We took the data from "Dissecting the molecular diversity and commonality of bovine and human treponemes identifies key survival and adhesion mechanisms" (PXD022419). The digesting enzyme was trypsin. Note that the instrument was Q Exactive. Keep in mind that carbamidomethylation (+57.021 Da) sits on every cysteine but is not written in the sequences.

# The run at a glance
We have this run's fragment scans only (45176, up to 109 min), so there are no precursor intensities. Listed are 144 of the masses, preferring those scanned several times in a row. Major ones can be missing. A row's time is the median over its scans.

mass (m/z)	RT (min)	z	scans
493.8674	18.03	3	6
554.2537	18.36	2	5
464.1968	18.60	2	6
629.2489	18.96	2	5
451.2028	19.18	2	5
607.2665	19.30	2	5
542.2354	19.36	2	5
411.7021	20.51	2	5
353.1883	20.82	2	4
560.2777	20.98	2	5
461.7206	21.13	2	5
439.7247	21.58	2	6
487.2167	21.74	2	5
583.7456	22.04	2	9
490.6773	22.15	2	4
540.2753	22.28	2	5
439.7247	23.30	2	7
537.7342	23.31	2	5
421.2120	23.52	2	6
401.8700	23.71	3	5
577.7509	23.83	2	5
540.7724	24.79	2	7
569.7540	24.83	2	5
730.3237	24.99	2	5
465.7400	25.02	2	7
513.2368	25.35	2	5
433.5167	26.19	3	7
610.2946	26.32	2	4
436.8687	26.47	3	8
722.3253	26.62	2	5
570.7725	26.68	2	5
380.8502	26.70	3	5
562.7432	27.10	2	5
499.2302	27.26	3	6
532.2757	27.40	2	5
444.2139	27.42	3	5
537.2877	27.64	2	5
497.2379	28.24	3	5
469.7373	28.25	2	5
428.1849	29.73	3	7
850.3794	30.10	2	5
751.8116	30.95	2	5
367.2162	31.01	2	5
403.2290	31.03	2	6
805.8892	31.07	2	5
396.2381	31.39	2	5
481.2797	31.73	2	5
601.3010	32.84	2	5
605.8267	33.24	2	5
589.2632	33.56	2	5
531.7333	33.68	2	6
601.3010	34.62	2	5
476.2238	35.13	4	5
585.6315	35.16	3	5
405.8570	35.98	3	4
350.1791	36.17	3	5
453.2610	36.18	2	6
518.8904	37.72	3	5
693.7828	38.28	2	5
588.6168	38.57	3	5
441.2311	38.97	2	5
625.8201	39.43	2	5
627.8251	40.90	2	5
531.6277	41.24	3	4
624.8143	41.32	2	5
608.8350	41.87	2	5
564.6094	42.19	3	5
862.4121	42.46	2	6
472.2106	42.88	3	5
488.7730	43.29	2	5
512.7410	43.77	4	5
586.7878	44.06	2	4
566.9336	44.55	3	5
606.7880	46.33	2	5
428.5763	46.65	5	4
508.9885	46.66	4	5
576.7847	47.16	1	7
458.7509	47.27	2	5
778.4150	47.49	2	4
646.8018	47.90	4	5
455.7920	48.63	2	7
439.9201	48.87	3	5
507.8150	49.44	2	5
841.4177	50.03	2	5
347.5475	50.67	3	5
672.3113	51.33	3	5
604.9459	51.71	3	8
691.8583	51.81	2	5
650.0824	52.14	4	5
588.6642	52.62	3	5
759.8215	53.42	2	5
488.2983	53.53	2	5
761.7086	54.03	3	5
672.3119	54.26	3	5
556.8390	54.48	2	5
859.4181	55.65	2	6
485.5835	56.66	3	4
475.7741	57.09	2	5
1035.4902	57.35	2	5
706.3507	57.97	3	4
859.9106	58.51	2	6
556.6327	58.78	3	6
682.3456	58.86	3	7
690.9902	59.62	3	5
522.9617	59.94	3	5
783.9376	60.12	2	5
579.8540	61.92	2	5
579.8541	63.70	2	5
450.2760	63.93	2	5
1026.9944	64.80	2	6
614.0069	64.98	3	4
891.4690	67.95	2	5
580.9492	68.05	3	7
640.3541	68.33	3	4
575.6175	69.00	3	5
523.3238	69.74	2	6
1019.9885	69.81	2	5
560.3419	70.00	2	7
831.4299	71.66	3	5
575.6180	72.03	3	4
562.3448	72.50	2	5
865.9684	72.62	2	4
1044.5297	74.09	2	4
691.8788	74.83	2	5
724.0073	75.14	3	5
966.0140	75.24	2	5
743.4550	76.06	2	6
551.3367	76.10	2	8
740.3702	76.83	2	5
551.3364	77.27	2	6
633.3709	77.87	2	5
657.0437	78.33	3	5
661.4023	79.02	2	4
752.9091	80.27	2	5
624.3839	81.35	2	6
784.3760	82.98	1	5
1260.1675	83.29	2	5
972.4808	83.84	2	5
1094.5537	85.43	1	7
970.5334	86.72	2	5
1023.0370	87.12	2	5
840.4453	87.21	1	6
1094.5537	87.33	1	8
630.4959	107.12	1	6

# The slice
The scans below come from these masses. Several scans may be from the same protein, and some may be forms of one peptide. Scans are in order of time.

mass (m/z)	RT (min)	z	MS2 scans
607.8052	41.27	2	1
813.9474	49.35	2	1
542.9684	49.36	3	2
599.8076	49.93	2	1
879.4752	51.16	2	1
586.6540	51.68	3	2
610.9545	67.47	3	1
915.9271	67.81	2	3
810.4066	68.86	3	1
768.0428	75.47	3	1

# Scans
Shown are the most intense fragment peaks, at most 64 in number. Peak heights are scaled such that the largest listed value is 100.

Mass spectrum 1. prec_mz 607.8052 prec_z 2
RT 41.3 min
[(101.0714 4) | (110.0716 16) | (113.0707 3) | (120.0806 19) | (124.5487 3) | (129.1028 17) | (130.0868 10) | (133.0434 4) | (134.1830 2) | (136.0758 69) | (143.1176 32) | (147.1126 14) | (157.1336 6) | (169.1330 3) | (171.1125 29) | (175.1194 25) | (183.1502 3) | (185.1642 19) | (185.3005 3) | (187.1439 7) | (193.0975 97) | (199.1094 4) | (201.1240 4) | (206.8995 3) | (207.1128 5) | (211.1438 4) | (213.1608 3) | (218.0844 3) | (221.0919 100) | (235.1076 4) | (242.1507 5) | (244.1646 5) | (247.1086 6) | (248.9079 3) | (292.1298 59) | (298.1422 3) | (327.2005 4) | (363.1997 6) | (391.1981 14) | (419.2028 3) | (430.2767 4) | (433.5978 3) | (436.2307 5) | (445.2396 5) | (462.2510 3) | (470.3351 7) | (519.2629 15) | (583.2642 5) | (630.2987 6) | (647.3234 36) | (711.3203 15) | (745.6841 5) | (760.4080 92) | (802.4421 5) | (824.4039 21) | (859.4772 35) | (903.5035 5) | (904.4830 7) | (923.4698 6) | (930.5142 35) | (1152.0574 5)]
Best candidate: GYAVLQM(ox)NFR
Match probability: 99%
Lower-ranked matches: none in contention
From: Peptidase S9 prolyl oligopeptidase active sitedomain-containing protein (TPE_2272, S6A4T1, Treponema pedis)
Assigned peaks: Q immonium at 101.0714, F immonium at 120.0806, Y immonium at 136.0758, int. AV-CO at 143.1176, int. AV at 171.1125, y1 at 175.1194, int. VL-CO at 185.1642, a2 at 193.0975, int. YA-CO at 207.1128, int. VL at 213.1608, b2 at 221.0919, int. YA at 235.1076, int. LQ at 242.1507, b3 at 292.1298, a4 at 363.1997, b4 at 391.1981, y3-NH3 at 419.2028, y3 at 436.2307, y4 at 583.2642, y5-CH4SO at 647.3234, y5 at 711.3203, y6-CH4SO at 760.4080, y6 at 824.4039, y7-CH4SO at 859.4772, y7 at 923.4698, y8-CH4SO at 930.5142

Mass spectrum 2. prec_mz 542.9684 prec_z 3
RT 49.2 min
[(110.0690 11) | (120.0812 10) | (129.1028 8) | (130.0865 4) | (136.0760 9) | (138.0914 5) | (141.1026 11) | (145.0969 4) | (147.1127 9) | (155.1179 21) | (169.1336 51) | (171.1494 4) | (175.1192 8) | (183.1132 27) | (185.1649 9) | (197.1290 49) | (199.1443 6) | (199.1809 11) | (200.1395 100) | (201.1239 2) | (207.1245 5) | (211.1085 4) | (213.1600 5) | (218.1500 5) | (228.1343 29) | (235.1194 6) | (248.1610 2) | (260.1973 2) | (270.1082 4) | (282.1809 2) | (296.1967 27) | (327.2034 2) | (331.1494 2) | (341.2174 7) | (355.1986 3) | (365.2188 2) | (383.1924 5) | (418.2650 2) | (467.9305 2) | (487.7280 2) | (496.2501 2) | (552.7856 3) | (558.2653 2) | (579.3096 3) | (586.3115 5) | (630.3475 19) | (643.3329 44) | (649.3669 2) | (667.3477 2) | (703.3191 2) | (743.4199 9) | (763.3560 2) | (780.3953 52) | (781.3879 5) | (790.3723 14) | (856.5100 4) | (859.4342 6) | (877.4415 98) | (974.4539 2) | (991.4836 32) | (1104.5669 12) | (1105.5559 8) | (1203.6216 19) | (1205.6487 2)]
Best candidate: NLPVVINPHGGPWAR
Match probability: 99%
Lower-ranked matches: none in contention
From: Peptidase S9 prolyl oligopeptidase active sitedomain-containing protein (TPE_2272, S6A4T1, Treponema pedis)
Assigned peaks: H immonium at 110.0690, int. PV-CO at 169.1336, int. VV-CO at 171.1494, y1 at 175.1192, int. VI-CO at 185.1649, int. PV at 197.1290, int. VV at 199.1443, a2 at 200.1395, int. PH-CO at 207.1245, b2-NH3 at 211.1085, int. VI at 213.1600, b2 at 228.1343, int. PH at 235.1194, int. PVV at 296.1967, int. VIN at 327.2034, y9-NH3++ at 487.7280, y9++ at 496.2501, y10++ at 552.7856, y5 at 586.3115, y6 at 643.3329, y7-NH3 at 763.3560, y7 at 780.3953, y8 at 877.4415, y9-NH3 at 974.4539, y9 at 991.4836, y10 at 1104.5669, y11 at 1203.6216
Likely co-fragmented peptide: NLLLPDGITK, 2+, precursor 542.33. Ions: y1 at 147.1127, y2 at 248.1610, b3 at 341.2174, y4 at 418.2650, y6 at 630.3475, y8 at 856.5100

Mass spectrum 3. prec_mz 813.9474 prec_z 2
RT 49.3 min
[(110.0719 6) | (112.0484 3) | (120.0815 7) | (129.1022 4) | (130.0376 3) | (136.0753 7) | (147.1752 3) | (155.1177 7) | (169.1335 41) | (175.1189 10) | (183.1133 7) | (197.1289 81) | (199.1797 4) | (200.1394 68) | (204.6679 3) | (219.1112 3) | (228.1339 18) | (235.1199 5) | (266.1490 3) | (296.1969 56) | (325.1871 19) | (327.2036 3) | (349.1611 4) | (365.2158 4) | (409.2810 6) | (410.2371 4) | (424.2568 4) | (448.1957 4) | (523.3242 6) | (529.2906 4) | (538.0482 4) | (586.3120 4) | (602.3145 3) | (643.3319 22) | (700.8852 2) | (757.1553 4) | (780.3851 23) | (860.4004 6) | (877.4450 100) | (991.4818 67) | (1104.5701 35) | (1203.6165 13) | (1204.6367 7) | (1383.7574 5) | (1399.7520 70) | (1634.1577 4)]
The same neutral mass as scan 2, at another charge and at about the same time. Recurring here: scan 2's b2, y1, y5, y6, y7, y8, y9 and y10.
Best candidate: NLPVVINPHGGPWAR
Match probability: 99%
Lower-ranked matches: none in contention
From: Peptidase S9 prolyl oligopeptidase active sitedomain-containing protein (TPE_2272, S6A4T1, Treponema pedis)
Assigned peaks: H immonium at 110.0719, int. PV-CO at 169.1335, y1 at 175.1189, int. PV at 197.1289, a2 at 200.1394, b2 at 228.1339, int. PH at 235.1199, int. PVV at 296.1969, b3 at 325.1871, int. VIN at 327.2036, int. NPH at 349.1611, int. LPVV at 409.2810, b4 at 424.2568, b5 at 523.3242, y4 at 529.2906, y5 at 586.3120, y11++ at 602.3145, y6 at 643.3319, y7 at 780.3851, y8-NH3 at 860.4004, y8 at 877.4450, y9 at 991.4818, y10 at 1104.5701, y13 at 1399.7520

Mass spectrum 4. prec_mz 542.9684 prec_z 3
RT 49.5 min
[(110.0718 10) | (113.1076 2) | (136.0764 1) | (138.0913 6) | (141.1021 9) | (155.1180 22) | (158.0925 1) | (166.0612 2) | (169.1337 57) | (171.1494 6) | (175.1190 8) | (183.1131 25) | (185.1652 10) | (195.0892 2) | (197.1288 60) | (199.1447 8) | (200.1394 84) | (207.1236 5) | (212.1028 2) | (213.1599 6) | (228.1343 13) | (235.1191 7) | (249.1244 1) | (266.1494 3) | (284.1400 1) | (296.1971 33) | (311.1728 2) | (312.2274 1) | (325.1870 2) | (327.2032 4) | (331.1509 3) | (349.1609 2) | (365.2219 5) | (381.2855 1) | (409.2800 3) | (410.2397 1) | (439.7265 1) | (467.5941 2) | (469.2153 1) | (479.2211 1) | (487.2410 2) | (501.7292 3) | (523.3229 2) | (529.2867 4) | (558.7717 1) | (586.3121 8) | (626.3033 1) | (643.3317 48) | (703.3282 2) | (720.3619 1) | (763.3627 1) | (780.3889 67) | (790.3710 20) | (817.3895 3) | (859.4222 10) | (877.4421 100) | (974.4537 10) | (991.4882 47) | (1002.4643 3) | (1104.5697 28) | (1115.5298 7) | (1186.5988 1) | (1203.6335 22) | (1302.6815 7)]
The same precursor as scan 2 and at about the same time. The peaks in common include scan 2's y1, y5, y6, y7, y8, y9, y10 and y11.
Best candidate: NLPVVINPHGGPWAR
Match probability: 99%
Lower-ranked matches: none in contention
From: Peptidase S9 prolyl oligopeptidase active sitedomain-containing protein (TPE_2272, S6A4T1, Treponema pedis)
Assigned peaks: H immonium at 110.0718, y1-NH3 at 158.0925, int. PV-CO at 169.1337, int. VV-CO at 171.1494, y1 at 175.1190, int. VI-CO at 185.1652, int. HG at 195.0892, int. PV at 197.1288, int. VV at 199.1447, a2 at 200.1394, int. PH-CO at 207.1236, int. NP at 212.1028, int. VI at 213.1599, b2 at 228.1343, int. PH at 235.1191, int. PW at 284.1400, int. PVV at 296.1971, int. VVI at 312.2274, b3 at 325.1870, int. VIN at 327.2032, int. NPH at 349.1609, int. LPVV at 409.2800, b5 at 523.3229, y4 at 529.2867, y5 at 586.3121, y6-NH3 at 626.3033, y6 at 643.3317, y7-NH3 at 763.3627, y7 at 780.3889, y8 at 877.4421, y9-NH3 at 974.4537, y9 at 991.4882, y10 at 1104.5697, y11 at 1203.6335

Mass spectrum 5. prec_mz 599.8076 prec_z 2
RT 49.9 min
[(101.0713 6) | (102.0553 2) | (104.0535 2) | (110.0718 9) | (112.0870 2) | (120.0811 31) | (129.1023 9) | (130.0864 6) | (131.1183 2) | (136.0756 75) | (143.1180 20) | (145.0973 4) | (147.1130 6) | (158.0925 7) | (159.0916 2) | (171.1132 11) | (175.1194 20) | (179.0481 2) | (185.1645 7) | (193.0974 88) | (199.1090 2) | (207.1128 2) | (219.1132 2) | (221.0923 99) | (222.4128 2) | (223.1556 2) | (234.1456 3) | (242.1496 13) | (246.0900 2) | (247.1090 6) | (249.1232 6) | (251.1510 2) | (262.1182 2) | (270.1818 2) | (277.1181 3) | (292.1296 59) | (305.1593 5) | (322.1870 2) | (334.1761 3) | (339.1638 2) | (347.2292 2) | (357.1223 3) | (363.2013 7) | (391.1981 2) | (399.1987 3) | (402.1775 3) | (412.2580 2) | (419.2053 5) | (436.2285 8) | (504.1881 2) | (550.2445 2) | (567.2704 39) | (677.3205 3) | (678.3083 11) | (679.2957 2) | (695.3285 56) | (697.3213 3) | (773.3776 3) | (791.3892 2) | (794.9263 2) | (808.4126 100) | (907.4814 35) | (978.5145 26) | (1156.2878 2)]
Compared with scan 1, this peptide measures about 16.00 Da lighter. Recurring here: that scan's b2, b3, b4, y1 and y3. Shifted by that mass: that scan's y4 to 567.2704, y5 to 695.3285, y6 to 808.4126, y7 to 907.4814.
Best candidate: GYAVLQMNFR
Match probability: 99%
Lower-ranked matches: none in contention
From: Peptidase S9 prolyl oligopeptidase active sitedomain-containing protein (TPE_2272, S6A4T1, Treponema pedis)
Assigned peaks: Q immonium at 101.0713, M immonium at 104.0535, R-NH3 immonium at 112.0870, F immonium at 120.0811, Y immonium at 136.0756, int. AV-CO at 143.1180, y1-NH3 at 158.0925, int. AV at 171.1132, y1 at 175.1194, a2 at 193.0974, b2 at 221.0923, int. LQ at 242.1496, int. MN at 246.0900, int. NF at 262.1182, b3 at 292.1296, y2-NH3 at 305.1593, y2 at 322.1870, int. YAV at 334.1761, a4 at 363.2013, b4 at 391.1981, int. AVLQ at 412.2580, y3-NH3 at 419.2053, y3 at 436.2285, y4-NH3 at 550.2445, y4 at 567.2704, y5-NH3 at 678.3083, y5 at 695.3285, y6-NH3 at 791.3892, y6 at 808.4126, y7 at 907.4814, y8 at 978.5145

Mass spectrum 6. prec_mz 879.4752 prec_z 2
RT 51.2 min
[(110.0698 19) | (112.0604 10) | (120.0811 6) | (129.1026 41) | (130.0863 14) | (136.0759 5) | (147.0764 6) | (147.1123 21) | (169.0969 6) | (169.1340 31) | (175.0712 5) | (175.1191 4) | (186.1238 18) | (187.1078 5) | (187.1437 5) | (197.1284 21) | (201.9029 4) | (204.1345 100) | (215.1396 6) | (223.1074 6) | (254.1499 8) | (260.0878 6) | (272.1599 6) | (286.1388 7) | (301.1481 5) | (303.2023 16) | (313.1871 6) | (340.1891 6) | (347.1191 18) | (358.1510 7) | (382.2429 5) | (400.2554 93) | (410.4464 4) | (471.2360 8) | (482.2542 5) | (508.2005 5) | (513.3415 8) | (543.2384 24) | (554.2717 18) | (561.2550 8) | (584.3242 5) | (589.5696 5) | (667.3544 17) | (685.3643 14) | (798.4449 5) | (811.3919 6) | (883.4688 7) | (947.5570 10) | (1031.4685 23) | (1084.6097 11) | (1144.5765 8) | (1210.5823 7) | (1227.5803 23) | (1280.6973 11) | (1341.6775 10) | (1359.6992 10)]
Best candidate: SSDGLTIHGYLTLPVGK
Match probability: 99%
Lower-ranked matches: none in contention
From: Peptidase S9 prolyl oligopeptidase active sitedomain-containing protein (TPE_2272, S6A4T1, Treponema pedis)
Assigned peaks: H immonium at 110.0698, y1-H2O at 129.1026, y1-NH3 at 130.0863, Y immonium at 136.0759, a2 at 147.0764, y1 at 147.1123, int. PV-CO at 169.1340, b2 at 175.0712, y2-H2O at 186.1238, y2-NH3 at 187.1078, int. LT-CO at 187.1437, int. PV at 197.1284, y2 at 204.1345, int. LT at 215.1396, int. PVG at 254.1499, int. SDG at 260.0878, int. GLT at 272.1599, int. DGL at 286.1388, y3 at 303.2023, b4 at 347.1191, int. HGY at 358.1510, y4-H2O at 382.2429, y4 at 400.2554, int. IHGY at 471.2360, y5 at 513.3415, b6-H2O at 543.2384, b6 at 561.2550, b8 at 811.3919, y9 at 947.5570, b10 at 1031.4685, y10 at 1084.6097, b11 at 1144.5765, b12-H2O at 1227.5803

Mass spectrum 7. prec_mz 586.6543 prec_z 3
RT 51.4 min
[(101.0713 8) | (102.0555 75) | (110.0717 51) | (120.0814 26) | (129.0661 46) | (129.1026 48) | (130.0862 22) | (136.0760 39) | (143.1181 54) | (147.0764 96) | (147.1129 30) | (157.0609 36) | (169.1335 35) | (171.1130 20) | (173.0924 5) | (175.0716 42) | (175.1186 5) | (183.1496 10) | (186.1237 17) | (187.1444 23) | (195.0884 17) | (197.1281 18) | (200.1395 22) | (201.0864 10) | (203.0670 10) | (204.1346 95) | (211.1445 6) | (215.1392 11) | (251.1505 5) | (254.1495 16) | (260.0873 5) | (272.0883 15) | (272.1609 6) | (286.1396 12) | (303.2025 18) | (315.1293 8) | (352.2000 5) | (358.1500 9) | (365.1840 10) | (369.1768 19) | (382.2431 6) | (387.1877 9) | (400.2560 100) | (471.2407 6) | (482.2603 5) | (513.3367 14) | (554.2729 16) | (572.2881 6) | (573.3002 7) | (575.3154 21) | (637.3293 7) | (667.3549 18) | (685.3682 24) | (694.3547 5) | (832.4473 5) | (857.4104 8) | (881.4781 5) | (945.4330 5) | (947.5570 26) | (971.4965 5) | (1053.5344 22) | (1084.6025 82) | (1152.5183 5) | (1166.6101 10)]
Same neutral mass as scan 6, at another charge and at about the same time. Recurring here: scan 6's b2, y1, y2, y3, y4, y5 and y9.
Best candidate: SSDGLTIHGYLTLPVGK
Match probability: 99%
Lower-ranked matches: none in contention
From: Peptidase S9 prolyl oligopeptidase active sitedomain-containing protein (TPE_2272, S6A4T1, Treponema pedis)
Assigned peaks: H immonium at 110.0717, y1-H2O at 129.1026, y1-NH3 at 130.0862, Y immonium at 136.0760, int. GL-CO at 143.1181, a2 at 147.0764, y1 at 147.1129, b2-H2O at 157.0609, int. PV-CO at 169.1335, int. GL at 171.1130, b2 at 175.0716, int. LP-CO at 183.1496, y2-H2O at 186.1237, int. LT-CO at 187.1444, int. HG at 195.0884, int. PV at 197.1281, int. SD at 203.0670, y2 at 204.1346, int. LP at 211.1445, int. LT at 215.1392, int. IH at 251.1505, int. PVG at 254.1495, int. SDG at 260.0873, b3-H2O at 272.0883, int. GLT at 272.1609, int. DGL at 286.1396, y3 at 303.2025, int. TIH at 352.2000, int. HGY at 358.1500, y4-H2O at 382.2431, int. DGLT at 387.1877, y4 at 400.2560, y5 at 513.3367, y9 at 947.5570

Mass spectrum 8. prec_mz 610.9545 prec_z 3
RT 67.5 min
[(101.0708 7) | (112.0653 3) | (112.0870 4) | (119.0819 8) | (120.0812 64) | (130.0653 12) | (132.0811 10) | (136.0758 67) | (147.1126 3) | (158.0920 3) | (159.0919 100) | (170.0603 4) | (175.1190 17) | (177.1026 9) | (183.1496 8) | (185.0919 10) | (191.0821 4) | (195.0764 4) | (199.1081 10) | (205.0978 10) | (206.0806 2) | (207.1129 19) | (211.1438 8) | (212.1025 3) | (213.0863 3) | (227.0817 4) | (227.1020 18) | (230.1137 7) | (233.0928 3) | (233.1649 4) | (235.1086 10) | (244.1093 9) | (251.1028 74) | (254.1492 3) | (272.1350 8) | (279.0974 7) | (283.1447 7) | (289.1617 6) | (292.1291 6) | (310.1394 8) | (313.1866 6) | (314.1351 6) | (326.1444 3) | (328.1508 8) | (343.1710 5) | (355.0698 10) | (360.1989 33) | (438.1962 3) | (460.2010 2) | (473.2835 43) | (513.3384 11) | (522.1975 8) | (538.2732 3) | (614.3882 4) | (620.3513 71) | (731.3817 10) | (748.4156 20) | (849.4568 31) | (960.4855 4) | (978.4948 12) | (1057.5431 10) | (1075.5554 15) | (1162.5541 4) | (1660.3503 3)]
Best candidate: DYWGFSPETQFLANR
Match probability: 99%
Lower-ranked matches: none in contention
From: Peptidase S9 prolyl oligopeptidase active sitedomain-containing protein (TPE_2272, S6A4T1, Treponema pedis)
Assigned peaks: Q immonium at 101.0708, R-NH3 immonium at 112.0870, F immonium at 120.0812, Y immonium at 136.0758, y1-NH3 at 158.0920, W immonium at 159.0919, y1 at 175.1190, int. GF-CO at 177.1026, int. SP at 185.0919, int. PE-CO at 199.1081, int. GF at 205.0978, int. FS-CO at 207.1129, int. TQ-H2O at 212.1025, int. PE at 227.1020, int. TQ at 230.1137, int. FS at 235.1086, int. WG at 244.1093, a2 at 251.1028, y2-NH3 at 272.1350, b2 at 279.0974, y2 at 289.1617, int. GFS at 292.1291, int. PET-H2O at 310.1394, int. SPE at 314.1351, int. PET at 328.1508, y3-NH3 at 343.1710, y3 at 360.1989, y4 at 473.2835, b4 at 522.1975, y5 at 620.3513, y6-NH3 at 731.3817, y6 at 748.4156, y7 at 849.4568, y8-H2O at 960.4855, y8 at 978.4948, y9-H2O at 1057.5431, y9 at 1075.5554

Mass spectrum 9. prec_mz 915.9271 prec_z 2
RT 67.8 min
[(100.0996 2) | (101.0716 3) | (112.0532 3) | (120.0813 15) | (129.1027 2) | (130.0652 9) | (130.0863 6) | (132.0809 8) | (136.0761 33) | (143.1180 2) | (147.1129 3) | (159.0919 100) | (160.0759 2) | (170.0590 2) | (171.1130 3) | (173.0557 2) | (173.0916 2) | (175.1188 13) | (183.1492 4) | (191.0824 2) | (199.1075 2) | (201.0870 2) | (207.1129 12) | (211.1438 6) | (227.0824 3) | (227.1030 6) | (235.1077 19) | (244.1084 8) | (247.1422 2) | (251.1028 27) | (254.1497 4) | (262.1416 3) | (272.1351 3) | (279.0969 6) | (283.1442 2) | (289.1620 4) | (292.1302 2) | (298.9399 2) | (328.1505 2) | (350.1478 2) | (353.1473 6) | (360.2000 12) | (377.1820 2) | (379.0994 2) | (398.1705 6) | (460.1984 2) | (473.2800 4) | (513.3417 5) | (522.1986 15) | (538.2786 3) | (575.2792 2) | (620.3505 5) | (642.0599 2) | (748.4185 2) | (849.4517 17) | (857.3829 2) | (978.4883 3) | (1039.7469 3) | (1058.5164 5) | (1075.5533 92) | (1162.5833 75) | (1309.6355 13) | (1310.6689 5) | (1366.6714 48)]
The same neutral mass as scan 8, at another charge and at about the same time. Shared peaks include that scan's y2, y3, y4, y5, y6, y7, y8 and y9.
Best candidate: DYWGFSPETQFLANR
Match probability: 99%
Lower-ranked matches: none in contention
From: Peptidase S9 prolyl oligopeptidase active sitedomain-containing protein (TPE_2272, S6A4T1, Treponema pedis)
Assigned peaks: Q immonium at 101.0716, F immonium at 120.0813, Y immonium at 136.0761, W immonium at 159.0919, y1 at 175.1188, int. PE-CO at 199.1075, int. FS-CO at 207.1129, int. PE at 227.1030, int. FS at 235.1077, int. WG at 244.1084, a2 at 251.1028, y2-NH3 at 272.1351, b2 at 279.0969, y2 at 289.1620, int. GFS at 292.1302, int. PET at 328.1505, int. YW at 350.1478, y3 at 360.2000, int. TQF at 377.1820, y4 at 473.2800, b4 at 522.1986, y9++ at 538.2786, y5 at 620.3505, y6 at 748.4185, y7 at 849.4517, y8 at 978.4883, y9-NH3 at 1058.5164, y9 at 1075.5533, y10 at 1162.5833, y11 at 1309.6355, y12 at 1366.6714

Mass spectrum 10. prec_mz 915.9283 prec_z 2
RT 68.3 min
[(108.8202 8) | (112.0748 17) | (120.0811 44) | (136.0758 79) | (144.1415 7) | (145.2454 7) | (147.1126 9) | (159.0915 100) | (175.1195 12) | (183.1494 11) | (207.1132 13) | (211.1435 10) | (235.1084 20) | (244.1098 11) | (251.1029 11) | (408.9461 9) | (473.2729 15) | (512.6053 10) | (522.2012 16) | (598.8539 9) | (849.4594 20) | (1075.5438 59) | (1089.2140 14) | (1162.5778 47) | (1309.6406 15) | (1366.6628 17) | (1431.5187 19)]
The same neutral mass as scan 8, at another charge. The peaks in common include that scan's b4, y1, y4, y7 and y9.
Best candidate: DYWGFSPETQFLANR
Match probability: 90%
Lower-ranked matches: none in contention
From: Peptidase S9 prolyl oligopeptidase active sitedomain-containing protein (TPE_2272, S6A4T1, Treponema pedis)
Assigned peaks: F immonium at 120.0811, Y immonium at 136.0758, W immonium at 159.0915, y1 at 175.1195, int. FS-CO at 207.1132, int. FS at 235.1084, a2 at 251.1029, y4 at 473.2729, b4 at 522.2012, y7 at 849.4594, y9 at 1075.5438, y10 at 1162.5778, y11 at 1309.6406, y12 at 1366.6628

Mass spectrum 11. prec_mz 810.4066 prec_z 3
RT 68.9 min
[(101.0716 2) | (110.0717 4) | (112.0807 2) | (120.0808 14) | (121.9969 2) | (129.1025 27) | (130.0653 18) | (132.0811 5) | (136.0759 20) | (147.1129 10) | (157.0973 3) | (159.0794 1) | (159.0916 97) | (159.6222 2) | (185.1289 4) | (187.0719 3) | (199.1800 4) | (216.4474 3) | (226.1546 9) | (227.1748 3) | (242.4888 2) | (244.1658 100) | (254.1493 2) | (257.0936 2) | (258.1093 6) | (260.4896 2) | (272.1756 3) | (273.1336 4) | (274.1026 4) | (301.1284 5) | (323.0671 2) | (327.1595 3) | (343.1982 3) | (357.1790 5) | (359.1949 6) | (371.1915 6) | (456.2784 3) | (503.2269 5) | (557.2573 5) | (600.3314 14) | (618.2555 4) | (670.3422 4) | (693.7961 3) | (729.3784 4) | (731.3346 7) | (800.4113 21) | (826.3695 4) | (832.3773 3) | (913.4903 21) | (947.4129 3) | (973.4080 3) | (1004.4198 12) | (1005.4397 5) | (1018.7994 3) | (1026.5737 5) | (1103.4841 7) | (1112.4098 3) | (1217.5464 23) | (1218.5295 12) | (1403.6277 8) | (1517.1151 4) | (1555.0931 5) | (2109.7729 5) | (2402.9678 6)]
Best candidate: KMQDDITDGVNWLIAEGIADPK
Match probability: 99%
Lower-ranked matches: none in contention
From: Peptidase S9 prolyl oligopeptidase active sitedomain-containing protein (TPE_2272, S6A4T1, Treponema pedis)
Assigned peaks: Q immonium at 101.0716, y1-H2O at 129.1025, y1 at 147.1129, int. GV at 157.0973, W immonium at 159.0916, int. IA at 185.1289, int. EG at 187.0719, int. LI-CO at 199.1800, y2-H2O at 226.1546, int. LI at 227.1748, y2 at 244.1658, int. AEG at 258.1093, int. NW-CO at 273.1336, int. TDG at 274.1026, int. NW at 301.1284, int. GIAD at 357.1790, y3 at 359.1949, int. IAEG at 371.1915, b4 at 503.2269, y6 at 600.3314, b5 at 618.2555, b12-NH3++ at 693.7961, y7 at 729.3784, b6 at 731.3346, y8 at 800.4113, b7 at 832.3773, y9 at 913.4903, b8 at 947.4129, b9 at 1004.4198, y10 at 1026.5737, b10 at 1103.4841, b11 at 1217.5464, b12 at 1403.6277

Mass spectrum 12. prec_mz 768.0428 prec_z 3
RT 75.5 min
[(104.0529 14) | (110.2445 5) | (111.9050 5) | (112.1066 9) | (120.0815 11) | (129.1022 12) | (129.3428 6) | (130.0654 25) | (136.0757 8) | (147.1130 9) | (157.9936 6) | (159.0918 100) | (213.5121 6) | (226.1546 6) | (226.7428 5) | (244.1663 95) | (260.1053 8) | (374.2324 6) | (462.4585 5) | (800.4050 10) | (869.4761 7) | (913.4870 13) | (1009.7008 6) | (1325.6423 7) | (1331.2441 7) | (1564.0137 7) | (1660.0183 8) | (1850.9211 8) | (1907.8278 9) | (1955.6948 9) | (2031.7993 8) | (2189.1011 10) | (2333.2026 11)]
Best candidate: MQDDITDGVNWLIAEGIADPK as its M+1 isotope
Match probability: 90%
Lower-ranked matches: none in contention
From: Peptidase S9 prolyl oligopeptidase active sitedomain-containing protein (TPE_2272, S6A4T1, Treponema pedis)
Assigned peaks: M immonium at 104.0529, y1-H2O at 129.1022, y1 at 147.1130, W immonium at 159.0918, y2-H2O at 226.1546, y2 at 244.1663, b2 at 260.1053, y8 at 800.4050, y9 at 913.4870

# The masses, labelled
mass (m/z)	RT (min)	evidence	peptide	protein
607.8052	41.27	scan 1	GYAVLQM(ox)NFR	Peptidase S9 prolyl oligopeptidase active sitedomain-containing protein (S6A4T1)
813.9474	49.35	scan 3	NLPVVINPHGGPWAR	Peptidase S9 prolyl oligopeptidase active sitedomain-containing protein (S6A4T1)
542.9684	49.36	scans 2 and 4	NLPVVINPHGGPWAR	Peptidase S9 prolyl oligopeptidase active sitedomain-containing protein (S6A4T1)
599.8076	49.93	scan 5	GYAVLQMNFR	Peptidase S9 prolyl oligopeptidase active sitedomain-containing protein (S6A4T1)
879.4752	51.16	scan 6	SSDGLTIHGYLTLPVGK	Peptidase S9 prolyl oligopeptidase active sitedomain-containing protein (S6A4T1)
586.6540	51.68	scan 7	SSDGLTIHGYLTLPVGK	Peptidase S9 prolyl oligopeptidase active sitedomain-containing protein (S6A4T1)
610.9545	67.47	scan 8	DYWGFSPETQFLANR	Peptidase S9 prolyl oligopeptidase active sitedomain-containing protein (S6A4T1)
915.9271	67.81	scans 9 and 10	DYWGFSPETQFLANR	Peptidase S9 prolyl oligopeptidase active sitedomain-containing protein (S6A4T1)
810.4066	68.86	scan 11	KMQDDITDGVNWLIAEGIADPK	Peptidase S9 prolyl oligopeptidase active sitedomain-containing protein (S6A4T1)
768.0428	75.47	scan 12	MQDDITDGVNWLIAEGIADPK as its M+1 isotope	Peptidase S9 prolyl oligopeptidase active sitedomain-containing protein (S6A4T1)

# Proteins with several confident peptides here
- Scans 1, 2, 3, 4, 5, 6, 7, 8, 9, 10, 11 and 12: 6 peptides of Peptidase S9 prolyl oligopeptidase active sitedomain-containing protein (TPE_2272, S6A4T1, Treponema pedis). These scans cover residues 383-399, 404-443 and 463-484 of its 634 residues.